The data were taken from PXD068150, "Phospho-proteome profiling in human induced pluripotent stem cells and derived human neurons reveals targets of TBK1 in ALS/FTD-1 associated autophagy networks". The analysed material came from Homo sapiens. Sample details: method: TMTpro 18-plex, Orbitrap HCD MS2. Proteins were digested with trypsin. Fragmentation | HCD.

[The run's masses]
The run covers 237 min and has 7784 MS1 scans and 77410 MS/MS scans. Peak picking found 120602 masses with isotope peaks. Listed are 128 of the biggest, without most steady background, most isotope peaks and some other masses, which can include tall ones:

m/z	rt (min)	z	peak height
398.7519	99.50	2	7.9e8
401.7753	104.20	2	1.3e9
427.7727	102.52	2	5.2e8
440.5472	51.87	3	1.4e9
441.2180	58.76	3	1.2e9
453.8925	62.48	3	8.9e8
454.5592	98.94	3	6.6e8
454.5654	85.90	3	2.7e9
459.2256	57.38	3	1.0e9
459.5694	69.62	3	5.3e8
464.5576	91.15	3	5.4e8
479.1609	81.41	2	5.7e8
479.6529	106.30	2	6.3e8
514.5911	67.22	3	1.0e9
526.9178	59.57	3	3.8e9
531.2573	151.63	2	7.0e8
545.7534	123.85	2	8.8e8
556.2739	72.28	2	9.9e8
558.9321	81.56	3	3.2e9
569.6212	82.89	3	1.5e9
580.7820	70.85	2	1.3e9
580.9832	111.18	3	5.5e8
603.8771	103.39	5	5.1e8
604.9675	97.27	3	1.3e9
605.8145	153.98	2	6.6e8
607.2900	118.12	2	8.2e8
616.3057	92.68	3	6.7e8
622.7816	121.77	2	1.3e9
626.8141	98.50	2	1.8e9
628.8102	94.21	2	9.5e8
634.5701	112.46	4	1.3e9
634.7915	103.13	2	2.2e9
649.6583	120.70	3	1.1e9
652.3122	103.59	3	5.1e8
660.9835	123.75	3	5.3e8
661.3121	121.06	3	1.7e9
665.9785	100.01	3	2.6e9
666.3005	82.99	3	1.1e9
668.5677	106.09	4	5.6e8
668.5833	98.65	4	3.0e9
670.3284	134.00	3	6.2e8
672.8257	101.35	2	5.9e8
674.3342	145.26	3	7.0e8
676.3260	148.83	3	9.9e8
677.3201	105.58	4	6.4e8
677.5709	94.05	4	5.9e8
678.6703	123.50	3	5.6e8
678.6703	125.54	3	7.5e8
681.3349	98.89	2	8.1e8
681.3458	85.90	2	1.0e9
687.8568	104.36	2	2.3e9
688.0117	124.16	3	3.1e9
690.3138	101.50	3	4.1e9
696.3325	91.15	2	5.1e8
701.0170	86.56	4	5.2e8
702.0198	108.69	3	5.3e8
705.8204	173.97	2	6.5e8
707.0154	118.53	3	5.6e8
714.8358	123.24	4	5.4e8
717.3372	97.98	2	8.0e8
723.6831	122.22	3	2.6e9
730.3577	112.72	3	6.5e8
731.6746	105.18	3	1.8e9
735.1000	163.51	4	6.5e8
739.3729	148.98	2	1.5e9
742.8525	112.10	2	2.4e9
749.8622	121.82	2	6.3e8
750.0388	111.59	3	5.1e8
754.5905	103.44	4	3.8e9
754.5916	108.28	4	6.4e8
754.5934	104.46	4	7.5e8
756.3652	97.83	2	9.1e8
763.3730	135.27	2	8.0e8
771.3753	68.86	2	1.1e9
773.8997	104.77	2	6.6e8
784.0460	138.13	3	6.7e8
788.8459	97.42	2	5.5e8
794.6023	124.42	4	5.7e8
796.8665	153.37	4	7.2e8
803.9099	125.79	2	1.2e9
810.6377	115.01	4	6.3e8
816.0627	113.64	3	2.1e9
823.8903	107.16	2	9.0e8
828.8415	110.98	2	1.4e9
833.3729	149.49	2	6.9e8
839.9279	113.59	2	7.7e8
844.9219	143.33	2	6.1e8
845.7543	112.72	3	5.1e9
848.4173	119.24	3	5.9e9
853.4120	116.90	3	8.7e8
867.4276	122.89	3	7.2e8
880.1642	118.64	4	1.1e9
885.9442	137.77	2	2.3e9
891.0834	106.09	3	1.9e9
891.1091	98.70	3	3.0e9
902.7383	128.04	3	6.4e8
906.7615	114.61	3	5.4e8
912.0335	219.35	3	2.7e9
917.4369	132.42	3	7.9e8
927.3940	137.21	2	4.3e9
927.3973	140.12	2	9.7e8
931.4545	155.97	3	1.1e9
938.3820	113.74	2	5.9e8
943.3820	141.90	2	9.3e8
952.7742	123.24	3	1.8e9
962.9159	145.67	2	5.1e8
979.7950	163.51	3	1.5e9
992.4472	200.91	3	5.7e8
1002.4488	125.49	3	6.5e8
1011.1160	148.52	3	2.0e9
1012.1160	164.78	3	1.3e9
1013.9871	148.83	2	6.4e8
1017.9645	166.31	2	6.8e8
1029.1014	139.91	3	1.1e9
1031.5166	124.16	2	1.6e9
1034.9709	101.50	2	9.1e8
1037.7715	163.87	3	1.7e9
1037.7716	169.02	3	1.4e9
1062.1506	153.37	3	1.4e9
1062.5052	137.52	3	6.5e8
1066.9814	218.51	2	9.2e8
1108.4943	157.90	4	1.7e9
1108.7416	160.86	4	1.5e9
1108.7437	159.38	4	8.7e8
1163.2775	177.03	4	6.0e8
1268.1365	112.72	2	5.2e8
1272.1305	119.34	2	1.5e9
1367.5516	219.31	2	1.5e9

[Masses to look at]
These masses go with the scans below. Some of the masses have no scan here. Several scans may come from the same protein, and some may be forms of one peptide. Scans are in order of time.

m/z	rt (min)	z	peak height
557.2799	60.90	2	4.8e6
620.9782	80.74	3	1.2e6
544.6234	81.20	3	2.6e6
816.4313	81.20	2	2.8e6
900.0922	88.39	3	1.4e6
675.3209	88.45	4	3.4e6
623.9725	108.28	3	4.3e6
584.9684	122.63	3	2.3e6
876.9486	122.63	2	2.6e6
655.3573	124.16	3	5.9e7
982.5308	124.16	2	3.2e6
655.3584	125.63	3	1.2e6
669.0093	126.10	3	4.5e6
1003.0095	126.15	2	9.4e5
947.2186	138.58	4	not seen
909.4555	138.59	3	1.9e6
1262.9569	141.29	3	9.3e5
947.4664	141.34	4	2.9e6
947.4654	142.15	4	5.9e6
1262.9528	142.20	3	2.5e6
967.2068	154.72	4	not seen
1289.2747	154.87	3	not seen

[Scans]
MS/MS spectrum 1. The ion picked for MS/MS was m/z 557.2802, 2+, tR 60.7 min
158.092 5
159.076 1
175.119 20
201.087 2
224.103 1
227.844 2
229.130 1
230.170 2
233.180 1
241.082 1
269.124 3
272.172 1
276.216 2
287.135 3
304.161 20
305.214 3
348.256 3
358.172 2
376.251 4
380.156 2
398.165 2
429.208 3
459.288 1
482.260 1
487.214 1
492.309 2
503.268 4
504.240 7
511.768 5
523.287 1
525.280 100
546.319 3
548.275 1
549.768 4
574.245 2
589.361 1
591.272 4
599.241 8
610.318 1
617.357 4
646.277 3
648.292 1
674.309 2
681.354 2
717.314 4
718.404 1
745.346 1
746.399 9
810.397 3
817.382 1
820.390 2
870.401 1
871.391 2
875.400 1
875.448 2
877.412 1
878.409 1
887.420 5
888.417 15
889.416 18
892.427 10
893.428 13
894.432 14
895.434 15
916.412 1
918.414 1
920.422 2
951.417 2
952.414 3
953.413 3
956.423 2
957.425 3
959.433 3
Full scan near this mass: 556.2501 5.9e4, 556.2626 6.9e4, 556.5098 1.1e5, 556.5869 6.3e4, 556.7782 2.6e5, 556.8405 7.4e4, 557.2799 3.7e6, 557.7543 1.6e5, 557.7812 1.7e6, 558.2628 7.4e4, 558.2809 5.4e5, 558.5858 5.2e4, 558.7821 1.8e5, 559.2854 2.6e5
Fragment ions: y1+ +R = 175.119, y2+ +E = 304.161, y4+ +AE = 504.240, y5+ +S = 591.272, b1+ +(tmtpro)-A = 376.251, b2+ +M(ox) = 523.287, b3+ +S = 610.318, b4+ +A = 681.354, b5+ +E = 810.397, y1-NH3+ = 158.092, y2-NH3+ = 287.135, y4-NH3+ = 487.214, y5-NH3+ = 574.245, y6-CH4SO+ = 674.309, b2-CH4SO+ = 459.288, b3-CH4SO+ = 546.319, b4-CH4SO+ = 617.357, b5-CH4SO+ = 746.399, a1+ = 348.256, precursor-CH4SO++ = 525.280, precursor-H2O++ = 548.275, tag ion = 305.214
Sequences that fit:
  (tmtpro)-AM(ox)SAEER, probability 99%
Source protein: 5-formyltetrahydrofolate cyclo-ligase (MTHFS, P49914)

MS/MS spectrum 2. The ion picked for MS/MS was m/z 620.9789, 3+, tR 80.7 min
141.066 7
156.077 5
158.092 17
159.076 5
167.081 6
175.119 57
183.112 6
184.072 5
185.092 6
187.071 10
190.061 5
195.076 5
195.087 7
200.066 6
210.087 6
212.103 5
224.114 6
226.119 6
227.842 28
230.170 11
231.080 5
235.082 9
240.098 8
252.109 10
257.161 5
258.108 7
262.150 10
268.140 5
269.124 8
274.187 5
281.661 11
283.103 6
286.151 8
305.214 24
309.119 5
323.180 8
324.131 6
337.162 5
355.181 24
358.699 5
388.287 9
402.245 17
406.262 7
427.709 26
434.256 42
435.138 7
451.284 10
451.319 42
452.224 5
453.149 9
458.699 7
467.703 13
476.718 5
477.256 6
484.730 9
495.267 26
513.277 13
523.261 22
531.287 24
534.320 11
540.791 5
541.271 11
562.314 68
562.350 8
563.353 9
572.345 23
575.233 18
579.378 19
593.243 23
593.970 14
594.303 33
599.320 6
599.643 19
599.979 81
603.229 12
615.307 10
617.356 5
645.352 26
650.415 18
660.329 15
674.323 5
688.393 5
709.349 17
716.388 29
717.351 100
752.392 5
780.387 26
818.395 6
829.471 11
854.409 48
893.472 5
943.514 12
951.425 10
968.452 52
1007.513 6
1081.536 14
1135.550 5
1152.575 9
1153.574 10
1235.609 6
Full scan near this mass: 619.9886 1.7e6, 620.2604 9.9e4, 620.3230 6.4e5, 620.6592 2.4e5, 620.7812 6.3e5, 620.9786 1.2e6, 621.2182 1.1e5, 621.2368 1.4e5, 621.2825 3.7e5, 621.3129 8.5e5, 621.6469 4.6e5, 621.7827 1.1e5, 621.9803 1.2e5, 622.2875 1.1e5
Fragment ions: y1+ +R = 175.119, y2+ +V = 274.187, y3+ +Q = 402.245, y4+ +E = 531.287, y5+ +E = 660.329, y6+ +G = 717.351, y7+ +H = 854.409, y7++ = 427.709, y8+ +N = 968.452, y8++ = 484.730, y9+ +L = 1081.536, y9++ = 541.271, y10+ +A = 1152.575, b1+ +(tmtpro)-E = 434.256, b2+ +Q = 562.314, b3+ +M(ox) = 709.349, b4+ +A = 780.387, b5+ +L = 893.472, b6+ +N = 1007.513, y1-NH3+ = 158.092, y2-NH3+ = 257.161, y4-H2O+ = 513.277, y8-NH3+ = 951.425, y10-NH3+ = 1135.550, y11-CH4SO+ = 1235.609, b3-CH4SO+ = 645.352, b4-CH4SO+ = 716.388, b5-CH4SO+ = 829.471, b6-CH4SO+ = 943.514, a1+ = 406.262, a2+ = 534.320, a4+ = 752.392, precursor-CH4SO+++ = 599.643, precursor-NH3+++ = 615.307, GE-CO internal = 159.076, GE internal = 187.071, HG internal = 195.087, NH-CO internal = 224.114, EQ-H2O internal = 240.098, NH internal = 252.109, EQ internal = 258.108, HGE internal = 324.131, tag ion = 305.214, y10+ 13C = 1153.574
Sequences that fit:
  (tmtpro)-EQM(ox)ALNHGEEQVR, probability 99%
Source protein: Bisphosphoglycerate mutase (BPGM, P07738)

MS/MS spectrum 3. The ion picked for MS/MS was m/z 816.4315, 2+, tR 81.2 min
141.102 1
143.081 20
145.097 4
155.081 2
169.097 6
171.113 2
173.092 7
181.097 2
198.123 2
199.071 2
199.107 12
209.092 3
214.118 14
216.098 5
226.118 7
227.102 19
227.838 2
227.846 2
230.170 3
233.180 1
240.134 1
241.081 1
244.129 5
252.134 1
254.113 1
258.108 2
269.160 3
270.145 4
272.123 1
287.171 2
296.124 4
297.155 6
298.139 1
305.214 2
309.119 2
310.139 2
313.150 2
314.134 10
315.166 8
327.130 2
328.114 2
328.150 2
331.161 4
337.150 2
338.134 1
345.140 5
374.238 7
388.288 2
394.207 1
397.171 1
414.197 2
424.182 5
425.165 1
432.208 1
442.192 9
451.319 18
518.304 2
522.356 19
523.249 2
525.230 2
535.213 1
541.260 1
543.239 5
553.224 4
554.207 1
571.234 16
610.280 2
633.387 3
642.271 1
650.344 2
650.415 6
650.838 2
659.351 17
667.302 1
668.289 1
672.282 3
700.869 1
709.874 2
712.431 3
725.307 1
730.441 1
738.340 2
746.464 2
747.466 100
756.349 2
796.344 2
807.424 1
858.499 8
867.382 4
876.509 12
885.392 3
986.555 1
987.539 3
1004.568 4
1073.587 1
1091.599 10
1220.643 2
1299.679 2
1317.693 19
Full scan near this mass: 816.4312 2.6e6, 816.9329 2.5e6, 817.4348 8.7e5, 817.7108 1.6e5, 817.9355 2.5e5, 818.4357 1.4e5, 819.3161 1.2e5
Fragment ions: y1+ +K(tmtpro) = 451.319, y2+ +A = 522.356, y3+ +Q = 650.415, y4+ +P = 747.466, y5+ +E = 876.509, y6+ +Q = 1004.568, y7+ +S = 1091.599, y8+ +E = 1220.643, y9+ +P = 1317.693, y9++ = 659.351, y10++ +T = 709.874, b2+ +AA = 143.081, b3+ +A = 214.118, b4+ +T = 315.166, b6+ +PE = 541.260, b8+ +SQ = 756.349, b9+ +E = 885.392, y3-NH3+ = 633.387, y4-NH3+ = 730.441, y5-H2O+ = 858.499, y6-H2O+ = 986.555, y6-NH3+ = 987.539, y7-H2O+ = 1073.587, y9-H2O+ = 1299.679, y9-H2O++ = 650.344, y9-NH3++ = 650.838, y10-H2O++ = 700.869, b4-H2O+ = 297.155, b5-H2O+ = 394.207, b6-H2O+ = 523.249, b7-H2O+ = 610.280, b8-H2O+ = 738.340, b9-H2O+ = 867.382, a4+ = 287.171, precursor-H2O++ = 807.424, AT-CO internal = 145.097, AT-H2O internal = 155.081, TP-CO internal = 171.113, AT internal = 173.092, TP-H2O internal = 181.097, PQ-CO internal = 198.123, TP internal = 199.107, PE-H2O internal = 209.092, SQ internal = 216.098, PQ internal = 226.118, PE internal = 227.102, AAT internal = 244.129, ATP-H2O internal = 252.134, QE internal = 258.108, ATP internal = 270.145, PES-H2O internal = 296.124, TPE-H2O internal = 310.139, PES internal = 314.134, ESQ-H2O internal = 327.130, TPE internal = 328.150, ESQ internal = 345.140, PESQ internal = 442.192, PESQE internal = 571.234, PESQEP internal = 668.289, tag ion = 305.214
Sequences that fit:
  AAATPESQEPQAK(tmtpro), probability 99%
Source protein: MARCKS-related protein (MARCKSL1, P49006)

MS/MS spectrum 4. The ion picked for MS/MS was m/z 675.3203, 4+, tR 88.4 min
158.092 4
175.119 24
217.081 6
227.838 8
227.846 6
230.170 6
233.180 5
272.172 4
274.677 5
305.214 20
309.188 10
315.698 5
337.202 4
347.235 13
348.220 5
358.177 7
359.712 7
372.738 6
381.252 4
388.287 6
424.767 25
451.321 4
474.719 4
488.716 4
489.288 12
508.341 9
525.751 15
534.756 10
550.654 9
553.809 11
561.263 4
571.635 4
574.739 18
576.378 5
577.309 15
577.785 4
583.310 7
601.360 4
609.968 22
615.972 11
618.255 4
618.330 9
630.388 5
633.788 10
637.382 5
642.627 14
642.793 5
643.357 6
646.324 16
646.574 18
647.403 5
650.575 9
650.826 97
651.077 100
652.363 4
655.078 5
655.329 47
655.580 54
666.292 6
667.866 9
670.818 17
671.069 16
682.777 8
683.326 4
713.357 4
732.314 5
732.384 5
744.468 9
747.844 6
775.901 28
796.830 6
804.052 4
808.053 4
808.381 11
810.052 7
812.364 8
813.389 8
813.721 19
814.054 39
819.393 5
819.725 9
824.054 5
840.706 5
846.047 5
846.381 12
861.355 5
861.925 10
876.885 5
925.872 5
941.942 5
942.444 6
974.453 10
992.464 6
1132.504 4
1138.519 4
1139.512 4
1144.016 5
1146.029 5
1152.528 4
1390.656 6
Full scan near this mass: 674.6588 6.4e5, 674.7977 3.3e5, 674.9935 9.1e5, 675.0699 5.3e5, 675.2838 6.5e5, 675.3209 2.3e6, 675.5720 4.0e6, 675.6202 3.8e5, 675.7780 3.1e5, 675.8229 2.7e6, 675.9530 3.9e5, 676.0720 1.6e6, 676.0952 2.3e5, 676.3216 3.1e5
Fragment ions: y1+ +R = 175.119, y4++ +PGK(tmtpro) = 381.252, y5++ +S = 424.767, y6++ +E = 489.288, y7++ +E = 553.809, y8++ +E = 618.330, y9++ +V = 667.866, y10++ +E = 732.384, y11++ +S = 775.901, y13++ +GD = 861.925, y14++ +C(cam) = 941.942, y15++ +T = 992.464, b2++ +(tmtpro)-SR = 274.677, b3++ +S(ph) = 358.177, b5++ +TC(cam) = 488.716, b7++ +GD = 574.739, b8++ +S = 618.255, b9++ +E = 682.777, b10++ +V = 732.314, b11++ +E = 796.830, b12++ +E = 861.355, b13++ +E = 925.872, y1-NH3+ = 158.092, y4-NH3+ = 744.468, y4-NH3++ = 372.738, b3-H3PO4++ = 309.188, b4-H3PO4++ = 359.712, b7-H3PO4++ = 525.751, b9-H3PO4++ = 633.788, b10-H3PO4++ = 683.326, b11-H3PO4++ = 747.844, b12-H3PO4++ = 812.364, b13-H3PO4++ = 876.885, precursor-H3PO4++++ = 650.826, precursor-H2O++++ = 670.818, precursor-NH3++++ = 671.069, tag ion = 305.214, precursor-H3PO4++++ 13C = 651.077, y14++ 13C = 942.444
Sequences that fit:
  (tmtpro)-SRS(ph)TC(cam)GDSEVEEESPGK(tmtpro)R, probability 55%
  (tmtpro)-S(ph)RSTC(cam)GDSEVEEESPGK(tmtpro)R, probability 40%
Source protein: Bromodomain-containing protein 1 (BRD1, O95696)

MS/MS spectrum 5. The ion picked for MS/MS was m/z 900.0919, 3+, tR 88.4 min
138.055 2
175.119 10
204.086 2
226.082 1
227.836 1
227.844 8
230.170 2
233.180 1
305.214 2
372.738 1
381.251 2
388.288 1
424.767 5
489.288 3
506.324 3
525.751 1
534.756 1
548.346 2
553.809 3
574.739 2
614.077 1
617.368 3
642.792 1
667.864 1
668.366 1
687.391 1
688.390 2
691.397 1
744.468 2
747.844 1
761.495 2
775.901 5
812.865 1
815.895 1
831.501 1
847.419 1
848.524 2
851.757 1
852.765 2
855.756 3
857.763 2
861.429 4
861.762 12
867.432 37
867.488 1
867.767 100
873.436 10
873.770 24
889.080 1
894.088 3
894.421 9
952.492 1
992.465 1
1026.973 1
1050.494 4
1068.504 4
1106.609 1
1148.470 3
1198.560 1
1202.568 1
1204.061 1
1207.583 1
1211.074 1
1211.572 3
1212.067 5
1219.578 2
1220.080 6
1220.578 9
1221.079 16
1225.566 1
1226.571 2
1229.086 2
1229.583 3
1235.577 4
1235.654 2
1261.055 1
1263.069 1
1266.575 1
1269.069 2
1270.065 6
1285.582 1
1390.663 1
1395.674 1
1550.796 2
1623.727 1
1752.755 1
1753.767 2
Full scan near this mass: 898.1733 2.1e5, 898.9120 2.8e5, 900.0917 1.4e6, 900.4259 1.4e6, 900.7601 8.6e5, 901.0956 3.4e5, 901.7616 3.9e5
Fragment ions: y1+ +R = 175.119, y4+ +PGK(tmtpro) = 761.495, y4++ = 381.251, y5+ +S = 848.524, y5++ = 424.767, y6++ +E = 489.288, y7+ +E = 1106.609, y7++ = 553.809, y8+ +E = 1235.654, y9++ +V = 667.864, y11+ +SE = 1550.796, y11++ = 775.901, y15++ = 992.465, b2+ +(tmtpro)-SR = 548.346, b7+ = 1148.470, b7++ = 574.739, y4-NH3+ = 744.468, y4-NH3++ = 372.738, y5-NH3+ = 831.501, y16-H3PO4++ = 1026.973, b3-H3PO4+ = 617.368, b7-H3PO4+ = 1050.494, b7-H3PO4++ = 525.751, b9-H3PO4+ = 1266.575, b11-H3PO4++ = 747.844, b12-H3PO4+ = 1623.727, b13-H3PO4+ = 1752.755, precursor-H3PO4+++ = 867.432, precursor-H2O+++ = 894.088, precursor-NH3+++ = 894.421, tag ion = 305.214, y9++ 13C = 668.366, precursor-H3PO4+++ 13C = 867.767, b13-H3PO4+ 13C = 1753.767
Sequences that fit:
  (tmtpro)-SRS(ph)TC(cam)GDSEVEEESPGK(tmtpro)R, probability 90%
  (tmtpro)-SRST(ph)C(cam)GDSEVEEESPGK(tmtpro)R, probability 5%
Source protein: Bromodomain-containing protein 1 (BRD1, O95696)

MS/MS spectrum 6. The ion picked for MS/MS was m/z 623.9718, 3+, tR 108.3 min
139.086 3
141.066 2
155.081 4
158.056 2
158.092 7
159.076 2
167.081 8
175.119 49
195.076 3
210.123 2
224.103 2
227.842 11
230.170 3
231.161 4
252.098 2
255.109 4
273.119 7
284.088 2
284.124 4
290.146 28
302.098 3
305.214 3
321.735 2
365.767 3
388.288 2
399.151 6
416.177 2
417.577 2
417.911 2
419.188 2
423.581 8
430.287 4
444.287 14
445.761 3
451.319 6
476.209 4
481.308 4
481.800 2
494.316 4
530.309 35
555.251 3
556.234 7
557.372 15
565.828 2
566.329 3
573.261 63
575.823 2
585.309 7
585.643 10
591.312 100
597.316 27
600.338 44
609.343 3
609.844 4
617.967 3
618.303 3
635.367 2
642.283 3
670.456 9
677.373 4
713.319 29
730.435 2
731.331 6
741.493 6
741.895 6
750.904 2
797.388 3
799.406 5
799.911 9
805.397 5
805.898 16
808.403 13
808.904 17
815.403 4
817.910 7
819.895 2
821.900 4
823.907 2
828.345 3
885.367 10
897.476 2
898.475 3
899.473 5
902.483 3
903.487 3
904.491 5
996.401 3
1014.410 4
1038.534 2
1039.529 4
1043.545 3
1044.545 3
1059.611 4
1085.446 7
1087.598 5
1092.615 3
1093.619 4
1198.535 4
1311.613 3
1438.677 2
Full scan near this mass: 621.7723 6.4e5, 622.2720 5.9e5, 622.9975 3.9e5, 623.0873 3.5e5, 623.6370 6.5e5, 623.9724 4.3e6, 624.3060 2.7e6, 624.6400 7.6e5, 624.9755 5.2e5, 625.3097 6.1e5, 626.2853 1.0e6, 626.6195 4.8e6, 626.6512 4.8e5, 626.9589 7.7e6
Fragment ions: y1+ +R = 175.119, y2+ +D = 290.146, y3+ +E = 419.188, y4+ +G = 476.209, y5+ +P = 573.261, b1++ +(tmtpro)-R = 231.161, b5++ = 444.287, b7+ +GD = 1059.611, b7++ = 530.309, b8++ +A = 565.828, y1-NH3+ = 158.092, y2-NH3+ = 273.119, y5-H2O+ = 555.251, y5-NH3+ = 556.234, y6-H3PO4+ = 642.283, y7-H3PO4+ = 713.319, y8-H3PO4+ = 828.345, y9-H3PO4+ = 885.367, y10-H3PO4+ = 1014.410, y11-H3PO4+ = 1085.446, y12-H3PO4+ = 1198.535, y13-H3PO4+ = 1311.613, b2-NH3+ = 557.372, b3-NH3+ = 670.456, b4-NH3+ = 741.493, b9-H3PO4++ = 600.338, b11-H3PO4++ = 677.373, b12-H3PO4++ = 741.895, b13-H3PO4++ = 799.406, precursor-H3PO4+++ = 591.312, precursor-H2O+++ = 617.967, PG internal = 155.081, EGD-H2O internal = 284.088, PGE internal = 284.124, EGD internal = 302.098, PGED internal = 399.151, tag ion = 305.214, precursor-H2O+++ 13C = 618.303, b13-H3PO4++ 13C = 799.911
Sequences that fit:
  (tmtpro)-RLIAEGDAS(ph)PGEDR, probability 99%
Source protein: Potassium/sodium hyperpolarization-activated cyclic nucleotide-gated channel 4 (HCN4, Q9Y3Q4)

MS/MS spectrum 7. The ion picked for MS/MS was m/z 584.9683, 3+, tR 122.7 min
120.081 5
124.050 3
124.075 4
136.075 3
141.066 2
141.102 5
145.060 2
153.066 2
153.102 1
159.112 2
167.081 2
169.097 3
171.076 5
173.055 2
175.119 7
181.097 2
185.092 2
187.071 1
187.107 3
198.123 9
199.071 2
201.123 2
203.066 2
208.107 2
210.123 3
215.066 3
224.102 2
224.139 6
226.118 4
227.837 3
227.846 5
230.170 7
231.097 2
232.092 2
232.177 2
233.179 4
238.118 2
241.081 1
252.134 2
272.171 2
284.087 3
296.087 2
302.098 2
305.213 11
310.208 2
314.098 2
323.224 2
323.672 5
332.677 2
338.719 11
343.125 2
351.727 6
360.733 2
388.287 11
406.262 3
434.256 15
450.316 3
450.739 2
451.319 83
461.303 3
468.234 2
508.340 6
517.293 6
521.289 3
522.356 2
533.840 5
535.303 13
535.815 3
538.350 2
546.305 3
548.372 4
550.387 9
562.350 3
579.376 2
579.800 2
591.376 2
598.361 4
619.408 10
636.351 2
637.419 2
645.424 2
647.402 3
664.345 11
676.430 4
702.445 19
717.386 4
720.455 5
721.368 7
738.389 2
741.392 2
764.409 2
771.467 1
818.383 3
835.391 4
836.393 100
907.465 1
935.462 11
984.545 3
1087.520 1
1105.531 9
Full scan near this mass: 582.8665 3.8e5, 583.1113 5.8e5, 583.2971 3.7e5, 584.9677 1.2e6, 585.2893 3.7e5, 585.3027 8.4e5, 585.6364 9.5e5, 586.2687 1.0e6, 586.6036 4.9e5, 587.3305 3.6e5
Fragment ions: y1+ +K(tmtpro) = 451.319, y2+ +V = 550.387, y3+ +S(ph) = 717.386, b1+ +(tmtpro)-E = 434.256, b2+ +T = 535.303, b3+ +E = 664.345, b4+ +G = 721.368, b5+ +D = 836.393, b6+ +V = 935.462, y3-H3PO4+ = 619.408, y3-H3PO4++ = 310.208, y4-H3PO4+ = 720.455, y4-H3PO4++ = 360.733, y5-NH3++ = 450.739, b2-H2O+ = 517.293, b5-H2O+ = 818.383, b8-H3PO4+ = 1105.531, a1+ = 406.262, a3+ = 636.351, a6+ = 907.465, GD-CO internal = 145.060, GD internal = 173.055, EG internal = 187.071, VT internal = 201.123, TE internal = 231.097, EGD-H2O internal = 284.087, EGD internal = 302.098, tag ion = 305.213
Sequences that fit:
  (tmtpro)-ETEGDVTS(ph)VK(tmtpro), probability 95%
Source protein: T-complex protein 1 subunit theta (CCT8, P50990)

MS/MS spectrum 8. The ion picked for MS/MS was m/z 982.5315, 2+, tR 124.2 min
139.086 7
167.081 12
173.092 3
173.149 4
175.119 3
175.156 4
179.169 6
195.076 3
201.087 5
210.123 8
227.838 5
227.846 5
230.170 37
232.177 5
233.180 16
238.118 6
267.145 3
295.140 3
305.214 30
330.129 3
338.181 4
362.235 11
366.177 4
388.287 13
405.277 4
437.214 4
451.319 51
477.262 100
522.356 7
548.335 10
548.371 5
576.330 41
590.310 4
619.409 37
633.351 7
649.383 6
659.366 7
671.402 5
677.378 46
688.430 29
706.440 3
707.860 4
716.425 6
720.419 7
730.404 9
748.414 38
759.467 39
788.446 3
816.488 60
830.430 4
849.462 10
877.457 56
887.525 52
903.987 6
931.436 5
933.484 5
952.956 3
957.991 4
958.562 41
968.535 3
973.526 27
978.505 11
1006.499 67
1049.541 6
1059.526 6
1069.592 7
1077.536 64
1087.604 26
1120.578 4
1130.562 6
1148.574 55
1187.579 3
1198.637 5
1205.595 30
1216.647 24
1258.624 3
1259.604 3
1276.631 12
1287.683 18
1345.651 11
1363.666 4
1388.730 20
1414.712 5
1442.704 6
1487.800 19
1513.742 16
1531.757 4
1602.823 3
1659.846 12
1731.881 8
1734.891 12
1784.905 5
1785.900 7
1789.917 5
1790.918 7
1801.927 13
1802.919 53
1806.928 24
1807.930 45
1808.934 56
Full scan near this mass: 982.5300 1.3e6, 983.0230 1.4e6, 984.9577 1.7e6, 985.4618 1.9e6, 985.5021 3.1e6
Fragment ions: y1+ +K(tmtpro) = 451.319, y2+ +A = 522.356, y3+ +P = 619.409, y4+ +S(-h2o) = 688.430, y5+ +A = 759.467, y6+ +G = 816.488, y7+ +A = 887.525, y8+ +A = 958.562, y9+ +E = 1087.604, y10+ +E = 1216.647, y11+ +A = 1287.683, y12+ +T = 1388.730, y13+ +V = 1487.800, y14+ +D = 1602.823, b1+ +(tmtpro)-G = 362.235, b2+ +D = 477.262, b3+ +V = 576.330, b4+ +T = 677.378, b5+ +A = 748.414, b6+ +E = 877.457, b7+ +E = 1006.499, b8+ +A = 1077.536, b9+ +A = 1148.574, b10+ +G = 1205.595, b11+ +A = 1276.631, b12+ +S(-h2o) = 1345.651, b13+ +P = 1442.704, b14+ +A = 1513.742, y4-NH3+ = 671.402, y9-H2O+ = 1069.592, y10-H2O+ = 1198.637, b4-H2O+ = 659.366, b5-H2O+ = 730.404, b8-H2O+ = 1059.526, b9-H2O+ = 1130.562, b10-H2O+ = 1187.579, b11-H2O+ = 1258.624, a3+ = 548.335, a4+ = 649.383, a5+ = 720.419, a6+ = 849.462, a7+ = 978.505, a8+ = 1049.541, a9+ = 1120.578, a13+ = 1414.712, precursor-H2O++ = 973.526, S(-h2o)P-CO internal = 139.086, S(-h2o)P internal = 167.081, TA internal = 173.092, AE internal = 201.087, AS(-h2o)P internal = 238.118, GAS(-h2o)P internal = 295.140, AEE internal = 330.129, tag ion = 305.214
Sequences that fit:
  (tmtpro)-GDVTAEEAAGAS(-h2o)PAK(tmtpro), probability 90%
Source protein: MARCKS-related protein (MARCKSL1, P49006)

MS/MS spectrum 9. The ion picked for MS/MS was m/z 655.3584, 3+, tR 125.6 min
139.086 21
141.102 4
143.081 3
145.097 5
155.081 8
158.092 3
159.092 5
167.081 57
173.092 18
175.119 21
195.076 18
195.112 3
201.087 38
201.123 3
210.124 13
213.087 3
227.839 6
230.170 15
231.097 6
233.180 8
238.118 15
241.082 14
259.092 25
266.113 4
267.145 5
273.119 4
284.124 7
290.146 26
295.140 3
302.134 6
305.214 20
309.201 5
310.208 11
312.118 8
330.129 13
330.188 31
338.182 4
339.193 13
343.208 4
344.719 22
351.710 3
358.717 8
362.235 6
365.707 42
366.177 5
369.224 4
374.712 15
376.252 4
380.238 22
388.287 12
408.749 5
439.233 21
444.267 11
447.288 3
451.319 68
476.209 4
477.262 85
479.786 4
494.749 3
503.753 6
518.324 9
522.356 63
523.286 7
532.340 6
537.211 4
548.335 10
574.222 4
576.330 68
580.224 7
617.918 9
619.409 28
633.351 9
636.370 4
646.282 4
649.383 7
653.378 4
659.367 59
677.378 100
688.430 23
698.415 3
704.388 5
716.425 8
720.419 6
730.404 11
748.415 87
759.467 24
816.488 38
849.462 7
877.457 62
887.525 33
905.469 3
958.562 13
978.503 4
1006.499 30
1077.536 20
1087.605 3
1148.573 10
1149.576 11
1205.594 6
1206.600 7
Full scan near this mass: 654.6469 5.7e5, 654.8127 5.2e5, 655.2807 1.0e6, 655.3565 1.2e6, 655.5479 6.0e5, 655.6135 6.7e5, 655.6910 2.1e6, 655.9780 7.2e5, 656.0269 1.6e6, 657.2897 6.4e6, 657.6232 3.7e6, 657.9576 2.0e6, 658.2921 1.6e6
Same neutral mass as scan 8, in a different charge state. The peaks in common include that scan's y2+, y3+, y4+, y5+, y6+, y7+, y8+ and y9+.
Fragment ions: y1+ +K(tmtpro) = 451.319, y2+ +A = 522.356, y3+ +P = 619.409, y3++ = 310.208, y4+ +S(-h2o) = 688.430, y4++ = 344.719, y5+ +A = 759.467, y5++ = 380.238, y6+ +G = 816.488, y6++ = 408.749, y7+ +A = 887.525, y7++ = 444.267, y8+ +A = 958.562, y8++ = 479.786, y9+ +E = 1087.605, b1+ +(tmtpro)-G = 362.235, b2+ +D = 477.262, b3+ +V = 576.330, b4+ +T = 677.378, b5+ +A = 748.415, b6+ +E = 877.457, b7+ +E = 1006.499, b8+ +A = 1077.536, b9+ +A = 1148.573, b10+ +G = 1205.594, b4-H2O+ = 659.367, b5-H2O+ = 730.404, a3+ = 548.335, a4+ = 649.383, a5+ = 720.419, a6+ = 849.462, a7+ = 978.503, S(-h2o)P-CO internal = 139.086, AA internal = 143.081, TA-CO internal = 145.097, TA-H2O internal = 155.081, S(-h2o)P internal = 167.081, TA internal = 173.092, AE internal = 201.087, VT internal = 201.123, EE-CO internal = 231.097, AS(-h2o)P internal = 238.118, EE-H2O internal = 241.082, EE internal = 259.092, TAE-H2O internal = 284.124, GAS(-h2o)P internal = 295.140, TAE internal = 302.134, AEE-H2O internal = 312.118, AEE internal = 330.129, tag ion = 305.214, b9+ 13C = 1149.576, b10+ 13C = 1206.600
Sequences that fit:
  (tmtpro)-GDVTAEEAAGAS(-h2o)PAK(tmtpro), probability 90%
Source protein: MARCKS-related protein (MARCKSL1, P49006)

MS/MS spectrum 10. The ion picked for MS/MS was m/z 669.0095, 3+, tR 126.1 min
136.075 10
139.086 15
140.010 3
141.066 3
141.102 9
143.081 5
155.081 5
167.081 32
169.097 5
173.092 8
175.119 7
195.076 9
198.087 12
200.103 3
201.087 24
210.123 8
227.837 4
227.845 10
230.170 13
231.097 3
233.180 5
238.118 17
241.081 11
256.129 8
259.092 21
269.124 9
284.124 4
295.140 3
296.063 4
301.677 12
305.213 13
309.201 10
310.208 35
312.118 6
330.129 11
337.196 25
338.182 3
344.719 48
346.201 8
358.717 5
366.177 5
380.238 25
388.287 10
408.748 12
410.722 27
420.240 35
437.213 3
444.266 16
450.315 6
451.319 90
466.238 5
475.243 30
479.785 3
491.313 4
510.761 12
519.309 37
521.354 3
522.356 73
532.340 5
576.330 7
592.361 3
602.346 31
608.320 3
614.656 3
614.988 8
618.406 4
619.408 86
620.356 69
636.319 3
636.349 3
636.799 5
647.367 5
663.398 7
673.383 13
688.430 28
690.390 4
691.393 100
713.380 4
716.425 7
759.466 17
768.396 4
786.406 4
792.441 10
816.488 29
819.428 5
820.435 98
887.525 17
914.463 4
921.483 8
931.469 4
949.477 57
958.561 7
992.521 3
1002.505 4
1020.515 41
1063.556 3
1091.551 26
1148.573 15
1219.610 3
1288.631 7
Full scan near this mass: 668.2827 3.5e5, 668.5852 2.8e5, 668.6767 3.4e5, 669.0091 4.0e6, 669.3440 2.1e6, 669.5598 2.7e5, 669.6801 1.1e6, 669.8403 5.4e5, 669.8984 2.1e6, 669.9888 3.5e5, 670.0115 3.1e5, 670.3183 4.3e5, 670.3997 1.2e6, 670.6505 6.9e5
Against scan 9, this peptide measures about 40.95 Da heavier. Shared peaks include that scan's y1+, y2+, y3+ and y3++.
Fragment ions: y1+ +K(tmtpro) = 451.319, y2+ +A = 522.356, y3+ +P = 619.408, y3++ = 310.208, y4+ +S(ph) = 786.406, y6+ +GA = 914.463, b1+ +(tmtpro)-D = 420.240, b2+ +V = 519.309, b3+ +T = 620.356, b4+ +A = 691.393, b5+ +E = 820.435, b6+ +E = 949.477, b7+ +A = 1020.515, b8+ +A = 1091.551, b9+ +G = 1148.573, b10+ +A = 1219.610, y4-H3PO4+ = 688.430, y4-H2O+ = 768.396, y4-H3PO4++ = 344.719, y5-H3PO4+ = 759.466, y5-H3PO4++ = 380.238, y6-H3PO4+ = 816.488, y6-H3PO4++ = 408.748, y7-H3PO4+ = 887.525, y7-H3PO4++ = 444.266, y8-H3PO4+ = 958.561, y8-H3PO4++ = 479.785, b3-H2O+ = 602.346, b4-H2O+ = 673.383, b6-H2O+ = 931.469, b7-H2O+ = 1002.505, b11-H3PO4+ = 1288.631, a2+ = 491.313, a3+ = 592.361, a4+ = 663.398, a5+ = 792.441, a6+ = 921.483, a7+ = 992.521, a8+ = 1063.556, precursor-H3PO4+++ = 636.349, PA-CO internal = 141.102, AA internal = 143.081, TA-H2O internal = 155.081, PA internal = 169.097, TA internal = 173.092, AAG internal = 200.103, AE internal = 201.087, EE-CO internal = 231.097, EE-H2O internal = 241.081, EE internal = 259.092, GAS(ph) internal = 296.063, AEE-H2O internal = 312.118, AEE internal = 330.129, tag ion = 305.213
Sequences that fit:
  (tmtpro)-DVTAEEAAGAS(ph)PAK(tmtpro), probability 99%
Source protein: MARCKS-related protein (MARCKSL1, P49006)

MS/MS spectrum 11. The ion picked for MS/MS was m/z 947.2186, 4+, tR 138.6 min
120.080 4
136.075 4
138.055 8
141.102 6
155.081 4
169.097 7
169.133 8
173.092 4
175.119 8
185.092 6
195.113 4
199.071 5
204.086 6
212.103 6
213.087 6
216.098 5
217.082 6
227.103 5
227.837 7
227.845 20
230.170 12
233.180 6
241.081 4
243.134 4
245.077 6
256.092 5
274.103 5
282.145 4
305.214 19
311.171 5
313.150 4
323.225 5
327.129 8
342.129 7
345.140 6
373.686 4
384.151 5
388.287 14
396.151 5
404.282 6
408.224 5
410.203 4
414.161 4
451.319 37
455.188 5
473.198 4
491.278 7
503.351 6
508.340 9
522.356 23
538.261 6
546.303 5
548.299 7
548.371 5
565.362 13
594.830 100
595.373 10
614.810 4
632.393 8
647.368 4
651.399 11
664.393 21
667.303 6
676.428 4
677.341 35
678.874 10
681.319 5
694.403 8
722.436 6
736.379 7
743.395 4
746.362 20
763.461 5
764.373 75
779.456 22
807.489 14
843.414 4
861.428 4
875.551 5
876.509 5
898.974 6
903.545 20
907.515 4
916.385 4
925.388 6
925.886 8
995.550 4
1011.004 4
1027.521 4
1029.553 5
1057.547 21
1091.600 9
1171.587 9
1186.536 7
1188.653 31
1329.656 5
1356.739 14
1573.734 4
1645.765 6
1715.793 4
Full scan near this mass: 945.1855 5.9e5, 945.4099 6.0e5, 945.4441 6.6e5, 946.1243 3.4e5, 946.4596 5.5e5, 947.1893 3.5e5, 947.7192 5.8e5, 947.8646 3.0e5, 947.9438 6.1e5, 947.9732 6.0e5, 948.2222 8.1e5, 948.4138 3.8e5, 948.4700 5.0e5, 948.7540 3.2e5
Fragment ions: y1+ +K(tmtpro) = 451.319, y2+ +A = 522.356, y3+ +E = 651.399, y4+ +A = 722.436, y5+ +G = 779.456, y6+ +Q = 907.515, y8+ +PS = 1091.600, y8++ = 546.303, y9+ +P = 1188.653, y9++ = 594.830, y11+ +PA = 1356.739, y11++ = 678.874, y12++ +E = 743.395, b2+ +(tmtpro)-GE = 491.278, b3+ +G = 548.299, b4+ +E = 677.341, b5+ +S = 764.373, b6+ +P = 861.428, b8+ +PV = 1057.547, b9+ +N = 1171.587, b11+ +GT = 1329.656, b13+ +DE = 1573.734, b15+ +AA = 1715.793, y19-NH3++ = 1027.521, b5-H2O+ = 746.362, b6-H2O+ = 843.414, a5+ = 736.379, a8+ = 1029.553, PA-CO internal = 141.102, AT-H2O internal = 155.081, PA internal = 169.097, AT internal = 173.092, SP internal = 185.092, PP internal = 195.113, ES-H2O internal = 199.071, SQ internal = 216.098, ES internal = 217.082, EP internal = 227.103, IE internal = 243.134, DE internal = 245.077, GES-H2O internal = 256.092, GES internal = 274.103, SPP internal = 282.145, PVN internal = 311.171, PSQ internal = 313.150, ATGD internal = 345.140, PPVN internal = 408.224, PPSQ internal = 410.203, PPSQGA internal = 538.261, tag ion = 305.214
Sequences that fit:
  (tmtpro)-GEGESPPVNGTDEAAGATGDAIEPAPPSQGAEAK(tmtpro), probability 99%
Source protein: MARCKS-related protein (MARCKSL1, P49006)

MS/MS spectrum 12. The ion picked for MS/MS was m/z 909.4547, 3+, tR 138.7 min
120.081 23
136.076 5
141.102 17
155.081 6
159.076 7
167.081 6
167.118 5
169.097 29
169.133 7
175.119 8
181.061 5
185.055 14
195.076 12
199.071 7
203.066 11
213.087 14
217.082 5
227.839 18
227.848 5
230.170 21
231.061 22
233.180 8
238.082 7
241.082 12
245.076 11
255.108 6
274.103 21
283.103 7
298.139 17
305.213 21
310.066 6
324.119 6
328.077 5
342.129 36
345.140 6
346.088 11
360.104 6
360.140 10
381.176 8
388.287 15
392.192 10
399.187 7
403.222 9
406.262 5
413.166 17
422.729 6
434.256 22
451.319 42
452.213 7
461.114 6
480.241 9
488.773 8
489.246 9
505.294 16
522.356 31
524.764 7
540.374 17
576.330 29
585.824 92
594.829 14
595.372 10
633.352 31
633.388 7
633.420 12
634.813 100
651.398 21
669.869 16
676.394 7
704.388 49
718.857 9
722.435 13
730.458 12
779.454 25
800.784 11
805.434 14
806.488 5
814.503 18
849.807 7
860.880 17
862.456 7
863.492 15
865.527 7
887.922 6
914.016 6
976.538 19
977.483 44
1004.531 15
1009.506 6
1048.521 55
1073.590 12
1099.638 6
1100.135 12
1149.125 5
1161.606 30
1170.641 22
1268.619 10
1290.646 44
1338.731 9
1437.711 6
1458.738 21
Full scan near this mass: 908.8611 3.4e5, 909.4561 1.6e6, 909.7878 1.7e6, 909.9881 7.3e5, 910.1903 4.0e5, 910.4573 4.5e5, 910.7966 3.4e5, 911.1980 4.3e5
Compared with scan 11, the neutral mass is about 1059.50 Da lighter. The peaks in common include scan 11's y1+, y2+, y3+, y4+ and y5+.
Fragment ions: y1+ +K(tmtpro) = 451.319, y2+ +A = 522.356, y3+ +E = 651.398, y4+ +A = 722.435, y5+ +G = 779.454, y9+ = 1268.619, y9++ = 634.813, y11++ +PA = 718.857, b1+ +(tmtpro)-E = 434.256, b2+ +A = 505.294, b3+ +A = 576.330, b4+ +G = 633.352, b5+ +A = 704.388, b6+ +T = 805.434, b7+ +G = 862.456, b8+ +D = 977.483, b9+ +A = 1048.521, b10+ +I = 1161.606, b11+ +E = 1290.646, b13+ +PA = 1458.738, y3-H2O+ = 633.388, y7-H3PO4+ = 976.538, y7-H3PO4++ = 488.773, y8-H3PO4+ = 1073.590, y9-H3PO4+ = 1170.641, y9-H3PO4++ = 585.824, y11-H3PO4+ = 1338.731, y11-H3PO4++ = 669.869, a1+ = 406.262, a5+ = 676.394, PA-CO internal = 141.102, TG internal = 159.076, PA internal = 169.097, TGD internal = 274.103, EPA internal = 298.139, ATGD internal = 345.140, tag ion = 305.213
Sequences that fit:
  (tmtpro)-EAAGATGDAIEPAPPS(ph)QGAEAK(tmtpro), probability 99%
Source protein: MARCKS-related protein (MARCKSL1, P49006)

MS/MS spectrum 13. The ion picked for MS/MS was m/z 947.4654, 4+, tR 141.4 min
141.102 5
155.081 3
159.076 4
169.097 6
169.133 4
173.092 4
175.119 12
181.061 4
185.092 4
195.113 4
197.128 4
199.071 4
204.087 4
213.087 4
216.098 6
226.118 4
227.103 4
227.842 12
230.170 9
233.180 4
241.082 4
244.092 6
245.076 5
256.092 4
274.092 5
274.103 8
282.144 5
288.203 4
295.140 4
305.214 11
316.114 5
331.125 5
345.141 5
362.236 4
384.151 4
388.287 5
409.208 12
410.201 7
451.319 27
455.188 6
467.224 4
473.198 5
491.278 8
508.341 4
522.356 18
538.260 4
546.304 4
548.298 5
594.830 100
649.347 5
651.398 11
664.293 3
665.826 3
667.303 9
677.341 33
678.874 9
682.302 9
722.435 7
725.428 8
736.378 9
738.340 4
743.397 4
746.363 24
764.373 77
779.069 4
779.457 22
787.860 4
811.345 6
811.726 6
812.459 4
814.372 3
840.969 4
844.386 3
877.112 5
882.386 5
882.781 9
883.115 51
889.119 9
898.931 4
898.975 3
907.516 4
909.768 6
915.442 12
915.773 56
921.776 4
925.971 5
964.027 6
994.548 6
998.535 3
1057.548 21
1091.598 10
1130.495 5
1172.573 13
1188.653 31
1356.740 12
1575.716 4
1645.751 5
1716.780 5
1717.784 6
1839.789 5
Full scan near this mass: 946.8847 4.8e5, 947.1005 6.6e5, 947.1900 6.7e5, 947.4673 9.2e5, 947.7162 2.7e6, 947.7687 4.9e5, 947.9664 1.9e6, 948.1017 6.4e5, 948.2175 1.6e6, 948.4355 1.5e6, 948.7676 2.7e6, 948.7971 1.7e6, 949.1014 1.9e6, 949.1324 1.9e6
Against scan 11, this peptide measures about 0.99 Da heavier. Recurring here: scan 11's y6+, y8+, y8++, y9+, y9++, y11+, y11++ and y12++. Shifted by that mass: that scan's b9+ to 1172.573, b15+ to 1716.780.
Fragment ions: y1+ +K(tmtpro) = 451.319, y2+ +A = 522.356, y3+ +E = 651.398, y4+ +A = 722.435, y5+ +G = 779.457, y6+ +Q = 907.516, y7+ +S = 994.548, y8+ +P = 1091.598, y8++ = 546.304, y9+ +P = 1188.653, y9++ = 594.830, y11+ +PA = 1356.740, y11++ = 678.874, y12++ +E = 743.397, b1+ +(tmtpro)-G = 362.236, b2+ +E = 491.278, b3+ +G = 548.298, b4+ +E = 677.341, b5+ +S = 764.373, b8+ +PPV = 1057.548, b9+ +N(deam) = 1172.573, b14+ = 1645.751, b15+ +A = 1716.780, b5-H2O+ = 746.363, a4+ = 649.347, a5+ = 736.378, PA-CO internal = 141.102, AT-H2O internal = 155.081, GT internal = 159.076, PA internal = 169.097, PV-CO internal = 169.133, AT internal = 173.092, SP internal = 185.092, PP internal = 195.113, PV internal = 197.128, SQ internal = 216.098, EP internal = 227.103, GDA internal = 244.092, DE internal = 245.076, GES-H2O internal = 256.092, GES internal = 274.103, SPP internal = 282.144, EGE internal = 316.114, ATGD internal = 345.141, PPVN(deam) internal = 409.208, PPSQ internal = 410.201, PPSQG internal = 467.224, PPSQGA internal = 538.260, tag ion = 305.214, b15+ 13C = 1717.784
Sequences that fit:
  (tmtpro)-GEGESPPVN(deam)GTDEAAGATGDAIEPAPPSQGAEAK(tmtpro), probability 99%
Source protein: MARCKS-related protein (MARCKSL1, P49006)

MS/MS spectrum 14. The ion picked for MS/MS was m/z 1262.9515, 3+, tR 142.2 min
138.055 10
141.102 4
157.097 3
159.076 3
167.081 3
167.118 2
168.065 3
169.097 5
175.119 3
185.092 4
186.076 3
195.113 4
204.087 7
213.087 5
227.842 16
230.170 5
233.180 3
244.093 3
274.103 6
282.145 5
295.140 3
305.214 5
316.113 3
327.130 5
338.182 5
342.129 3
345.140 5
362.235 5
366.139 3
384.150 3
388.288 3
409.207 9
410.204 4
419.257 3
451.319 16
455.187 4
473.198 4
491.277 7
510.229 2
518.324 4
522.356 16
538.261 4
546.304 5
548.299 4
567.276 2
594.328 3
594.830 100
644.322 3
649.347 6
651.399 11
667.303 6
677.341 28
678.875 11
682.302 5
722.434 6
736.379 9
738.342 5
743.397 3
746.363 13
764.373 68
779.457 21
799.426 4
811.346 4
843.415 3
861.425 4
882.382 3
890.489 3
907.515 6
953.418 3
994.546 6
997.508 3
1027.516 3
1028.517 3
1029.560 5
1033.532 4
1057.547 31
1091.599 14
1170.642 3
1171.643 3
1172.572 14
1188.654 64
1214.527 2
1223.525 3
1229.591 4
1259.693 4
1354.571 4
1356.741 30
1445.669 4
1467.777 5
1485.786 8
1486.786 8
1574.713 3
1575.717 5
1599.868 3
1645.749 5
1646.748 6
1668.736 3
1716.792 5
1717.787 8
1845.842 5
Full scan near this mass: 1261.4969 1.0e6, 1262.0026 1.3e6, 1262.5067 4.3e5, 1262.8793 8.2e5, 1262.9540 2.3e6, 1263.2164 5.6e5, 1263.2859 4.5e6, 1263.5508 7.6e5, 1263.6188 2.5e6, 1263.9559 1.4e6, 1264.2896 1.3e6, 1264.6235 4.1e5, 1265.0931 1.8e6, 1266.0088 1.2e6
The same neutral mass as scan 13, in a different charge state. The peaks in common include scan 13's y7+, y8+, y8++, y9+, y9++, y11+, y11++ and y12++.
Fragment ions: y1+ +K(tmtpro) = 451.319, y2+ +A = 522.356, y3+ +E = 651.399, y4+ +A = 722.434, y5+ +G = 779.457, y6+ +Q = 907.515, y7+ +S = 994.546, y8+ +P = 1091.599, y8++ = 546.304, y9+ +P = 1188.654, y9++ = 594.830, y10+ +A = 1259.693, y11+ +P = 1356.741, y11++ = 678.875, y12+ +E = 1485.786, y12++ = 743.397, b1+ +(tmtpro)-G = 362.235, b2+ +E = 491.277, b3+ +G = 548.299, b4+ +E = 677.341, b5+ +S = 764.373, b6+ +P = 861.425, b8+ +PV = 1057.547, b9+ +N(deam) = 1172.572, b10+ +G = 1229.591, b12+ +TD = 1445.669, b13+ +E = 1574.713, b14+ +A = 1645.749, b15+ +A = 1716.792, y6-NH3+ = 890.489, y9-H2O+ = 1170.642, y12-H2O+ = 1467.777, y19-NH3++ = 1027.516, b5-H2O+ = 746.363, b6-H2O+ = 843.415, a4+ = 649.347, a5+ = 736.379, PA-CO internal = 141.102, SP-CO internal = 157.097, GT internal = 159.076, SP-H2O internal = 167.081, PP-CO internal = 167.118, PA internal = 169.097, SP internal = 185.092, PP internal = 195.113, GDA internal = 244.093, GES internal = 274.103, SPP internal = 282.145, EGE internal = 316.113, ATGD internal = 345.140, PPVN(deam) internal = 409.207, PPSQ internal = 410.204, PPSQGA internal = 538.261, PPVN(deam)GT internal = 567.276, tag ion = 305.214, y9-H2O+ 13C = 1171.643, y12+ 13C = 1486.786, b13+ 13C = 1575.717, b14+ 13C = 1646.748, b15+ 13C = 1717.787
Sequences that fit:
  (tmtpro)-GEGESPPVN(deam)GTDEAAGATGDAIEPAPPSQGAEAK(tmtpro), probability 99%
Source protein: MARCKS-related protein (MARCKSL1, P49006)

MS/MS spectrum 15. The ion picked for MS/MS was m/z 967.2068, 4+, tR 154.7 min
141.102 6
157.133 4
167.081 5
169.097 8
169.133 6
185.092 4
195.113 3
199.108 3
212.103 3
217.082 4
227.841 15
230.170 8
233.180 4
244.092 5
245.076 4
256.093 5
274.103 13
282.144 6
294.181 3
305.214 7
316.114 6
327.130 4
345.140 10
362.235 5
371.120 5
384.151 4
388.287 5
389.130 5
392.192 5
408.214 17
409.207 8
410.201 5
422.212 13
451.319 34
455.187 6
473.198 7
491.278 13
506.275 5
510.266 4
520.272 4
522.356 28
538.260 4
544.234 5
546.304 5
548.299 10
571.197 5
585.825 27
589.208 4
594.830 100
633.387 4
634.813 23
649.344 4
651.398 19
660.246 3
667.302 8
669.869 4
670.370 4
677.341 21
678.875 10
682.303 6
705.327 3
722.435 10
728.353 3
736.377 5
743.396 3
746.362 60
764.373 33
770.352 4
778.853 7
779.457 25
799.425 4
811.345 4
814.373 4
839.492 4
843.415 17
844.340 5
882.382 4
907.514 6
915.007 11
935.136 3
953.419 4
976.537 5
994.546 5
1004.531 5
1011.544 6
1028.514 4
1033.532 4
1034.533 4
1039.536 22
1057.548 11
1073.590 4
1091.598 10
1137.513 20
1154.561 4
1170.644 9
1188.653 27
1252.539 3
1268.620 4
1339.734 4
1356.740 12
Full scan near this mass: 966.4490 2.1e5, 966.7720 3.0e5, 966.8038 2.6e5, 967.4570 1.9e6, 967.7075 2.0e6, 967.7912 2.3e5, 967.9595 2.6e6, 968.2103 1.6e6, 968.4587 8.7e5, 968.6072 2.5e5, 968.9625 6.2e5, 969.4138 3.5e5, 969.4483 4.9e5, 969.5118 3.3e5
Compared with scan 11, the neutral mass is about 79.95 Da heavier. Recurring here: scan 11's y6+, y8+, y8++, y9+, y9++, y11+, y11++ and y12++. Shifted by that mass: scan 11's b5+ to 844.340, b8+ to 1137.513.
Fragment ions: y1+ +K(tmtpro) = 451.319, y2+ +A = 522.356, y3+ +E = 651.398, y4+ +A = 722.435, y5+ +G = 779.457, y6+ +Q = 907.514, y7+ +S = 994.546, y8+ +P = 1091.598, y8++ = 546.304, y9+ +P = 1188.653, y9++ = 594.830, y11+ +PA = 1356.740, y11++ = 678.875, y12++ +E = 743.396, b1+ +(tmtpro)-G = 362.235, b2+ +E = 491.278, b3+ +G = 548.299, b4+ +E = 677.341, b5+ +S(ph) = 844.340, b8+ +PPV = 1137.513, y3-H2O+ = 633.387, y7-H2O+ = 976.537, y8-H2O+ = 1073.590, y9-H2O+ = 1170.644, y9-H2O++ = 585.825, y11-H2O++ = 669.869, b5-H3PO4+ = 746.362, b6-H3PO4+ = 843.415, b8-H3PO4+ = 1039.536, a4+ = 649.344, PA-CO internal = 141.102, PS-H2O internal = 167.081, PA internal = 169.097, PS internal = 185.092, PP internal = 195.113, TD internal = 217.082, GDA internal = 244.092, DE internal = 245.076, GTD-H2O internal = 256.093, GTD internal = 274.103, PPS internal = 282.144, PPV internal = 294.181, EGE internal = 316.114, ATGD internal = 345.140, PPSQ internal = 410.201, PPSQGA internal = 538.260, tag ion = 305.214, y11-H2O++ 13C = 670.370
Sequences that fit:
  (tmtpro)-GEGES(ph)PPVNGTDEAAGATGDAIEPAPPSQGAEAK(tmtpro), probability 90%
Source protein: MARCKS-related protein (MARCKSL1, P49006)

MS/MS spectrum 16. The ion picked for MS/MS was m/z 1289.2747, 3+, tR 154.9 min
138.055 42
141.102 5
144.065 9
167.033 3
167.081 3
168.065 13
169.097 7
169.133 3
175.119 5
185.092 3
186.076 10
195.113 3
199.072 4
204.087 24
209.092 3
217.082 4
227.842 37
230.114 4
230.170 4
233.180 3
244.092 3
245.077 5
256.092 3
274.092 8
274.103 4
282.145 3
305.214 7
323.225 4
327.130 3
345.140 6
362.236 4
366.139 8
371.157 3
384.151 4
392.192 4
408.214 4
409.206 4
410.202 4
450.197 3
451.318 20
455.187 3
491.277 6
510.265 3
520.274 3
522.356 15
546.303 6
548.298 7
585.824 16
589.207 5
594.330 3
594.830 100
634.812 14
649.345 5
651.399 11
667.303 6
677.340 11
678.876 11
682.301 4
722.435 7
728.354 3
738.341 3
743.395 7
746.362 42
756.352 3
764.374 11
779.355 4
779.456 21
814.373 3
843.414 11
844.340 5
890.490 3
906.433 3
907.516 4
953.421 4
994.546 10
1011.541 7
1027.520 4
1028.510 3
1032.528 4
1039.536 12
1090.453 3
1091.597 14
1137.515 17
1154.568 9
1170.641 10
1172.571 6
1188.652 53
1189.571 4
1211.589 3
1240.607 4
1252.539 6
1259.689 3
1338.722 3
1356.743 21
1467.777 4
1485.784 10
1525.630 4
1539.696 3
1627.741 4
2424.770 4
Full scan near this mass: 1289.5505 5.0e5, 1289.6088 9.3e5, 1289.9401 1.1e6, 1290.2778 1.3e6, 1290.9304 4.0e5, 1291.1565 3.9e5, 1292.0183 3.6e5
Same neutral mass as scan 15, in a different charge state and at about the same time. The peaks in common include that scan's y7+, y8+, y8++, y9+, y9++, y11+, y11++ and y12++.
Fragment ions: y1+ +K(tmtpro) = 451.318, y2+ +A = 522.356, y3+ +E = 651.399, y4+ +A = 722.435, y5+ +G = 779.456, y6+ +Q = 907.516, y7+ +S = 994.546, y8+ +P = 1091.597, y8++ = 546.303, y9+ +P = 1188.652, y9++ = 594.830, y10+ +A = 1259.689, y11+ +P = 1356.743, y11++ = 678.876, y12+ +E = 1485.784, y12++ = 743.395, b1+ +(tmtpro)-G = 362.236, b2+ +E = 491.277, b3+ +G = 548.298, b4+ +E = 677.340, b5+ +S(ph) = 844.340, b8+ +PPV = 1137.515, y6-NH3+ = 890.490, y9-H2O+ = 1170.641, y9-H2O++ = 585.824, y11-H2O+ = 1338.722, y12-H2O+ = 1467.777, y19-NH3++ = 1027.520, b5-H3PO4+ = 746.362, b6-H3PO4+ = 843.414, b8-H3PO4+ = 1039.536, a4+ = 649.345, PA-CO internal = 141.102, PS-H2O internal = 167.081, PA internal = 169.097, PS internal = 185.092, PP internal = 195.113, TD-H2O internal = 199.072, TD internal = 217.082, GAT internal = 230.114, GDA internal = 244.092, DE internal = 245.077, GTD-H2O internal = 256.092, GTD internal = 274.103, PPS internal = 282.145, ATGD internal = 345.140, PPSQ internal = 410.202, tag ion = 305.214
Sequences that fit:
  (tmtpro)-GEGES(ph)PPVNGTDEAAGATGDAIEPAPPSQGAEAK(tmtpro), probability 99%
Source protein: MARCKS-related protein (MARCKSL1, P49006)

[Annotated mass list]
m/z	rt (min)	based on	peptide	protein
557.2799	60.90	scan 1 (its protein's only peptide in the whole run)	(tmtpro)-AM(ox)SAEER	MTHFS (rests on one peptide)
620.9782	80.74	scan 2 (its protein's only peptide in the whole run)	(tmtpro)-EQM(ox)ALNHGEEQVR	BPGM (rests on one peptide)
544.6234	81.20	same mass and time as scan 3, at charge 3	AAATPESQEPQAK(tmtpro)	MARCKSL1
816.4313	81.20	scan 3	AAATPESQEPQAK(tmtpro)	MARCKSL1
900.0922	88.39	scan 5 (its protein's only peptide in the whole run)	(tmtpro)-SRS(ph)TC(cam)GDSEVEEESPGK(tmtpro)R (site uncertain)	BRD1 (rests on one peptide)
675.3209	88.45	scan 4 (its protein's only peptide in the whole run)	(tmtpro)-SRS(ph)TC(cam)GDSEVEEESPGK(tmtpro)R (site uncertain)	BRD1 (rests on one peptide)
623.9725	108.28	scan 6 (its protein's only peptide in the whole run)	(tmtpro)-RLIAEGDAS(ph)PGEDR	HCN4 (rests on one peptide)
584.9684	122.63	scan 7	(tmtpro)-ETEGDVTS(ph)VK(tmtpro)	CCT8
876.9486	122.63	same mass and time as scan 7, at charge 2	(tmtpro)-ETEGDVTS(ph)VK(tmtpro)	CCT8
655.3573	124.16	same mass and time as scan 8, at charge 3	(tmtpro)-GDVTAEEAAGAS(-h2o)PAK(tmtpro)	MARCKSL1
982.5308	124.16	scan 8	(tmtpro)-GDVTAEEAAGAS(-h2o)PAK(tmtpro)	MARCKSL1
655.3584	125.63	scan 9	(tmtpro)-GDVTAEEAAGAS(-h2o)PAK(tmtpro)	MARCKSL1
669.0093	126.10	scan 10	(tmtpro)-DVTAEEAAGAS(ph)PAK(tmtpro)	MARCKSL1
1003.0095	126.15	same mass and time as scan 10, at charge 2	(tmtpro)-DVTAEEAAGAS(ph)PAK(tmtpro)	MARCKSL1
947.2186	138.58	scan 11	(tmtpro)-GEGESPPVNGTDEAAGATGDAIEPAPPSQGAEAK(tmtpro)	MARCKSL1
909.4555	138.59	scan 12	(tmtpro)-EAAGATGDAIEPAPPS(ph)QGAEAK(tmtpro)	MARCKSL1
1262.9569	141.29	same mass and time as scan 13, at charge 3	(tmtpro)-GEGESPPVN(deam)GTDEAAGATGDAIEPAPPSQGAEAK(tmtpro)	MARCKSL1
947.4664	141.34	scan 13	(tmtpro)-GEGESPPVN(deam)GTDEAAGATGDAIEPAPPSQGAEAK(tmtpro)	MARCKSL1
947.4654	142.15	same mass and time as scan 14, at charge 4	(tmtpro)-GEGESPPVN(deam)GTDEAAGATGDAIEPAPPSQGAEAK(tmtpro)	MARCKSL1
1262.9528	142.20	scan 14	(tmtpro)-GEGESPPVN(deam)GTDEAAGATGDAIEPAPPSQGAEAK(tmtpro)	MARCKSL1
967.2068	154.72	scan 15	(tmtpro)-GEGES(ph)PPVNGTDEAAGATGDAIEPAPPSQGAEAK(tmtpro)	MARCKSL1
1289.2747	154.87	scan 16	(tmtpro)-GEGES(ph)PPVNGTDEAAGATGDAIEPAPPSQGAEAK(tmtpro)	MARCKSL1

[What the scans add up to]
- Scans 3, 8, 9, 10, 11, 12, 13, 14, 15 and 16: 5 peptides of MARCKS-related protein (MARCKSL1, P49006). These scans cover residues 11-25, 44-77 and 145-157 of its 195 residues.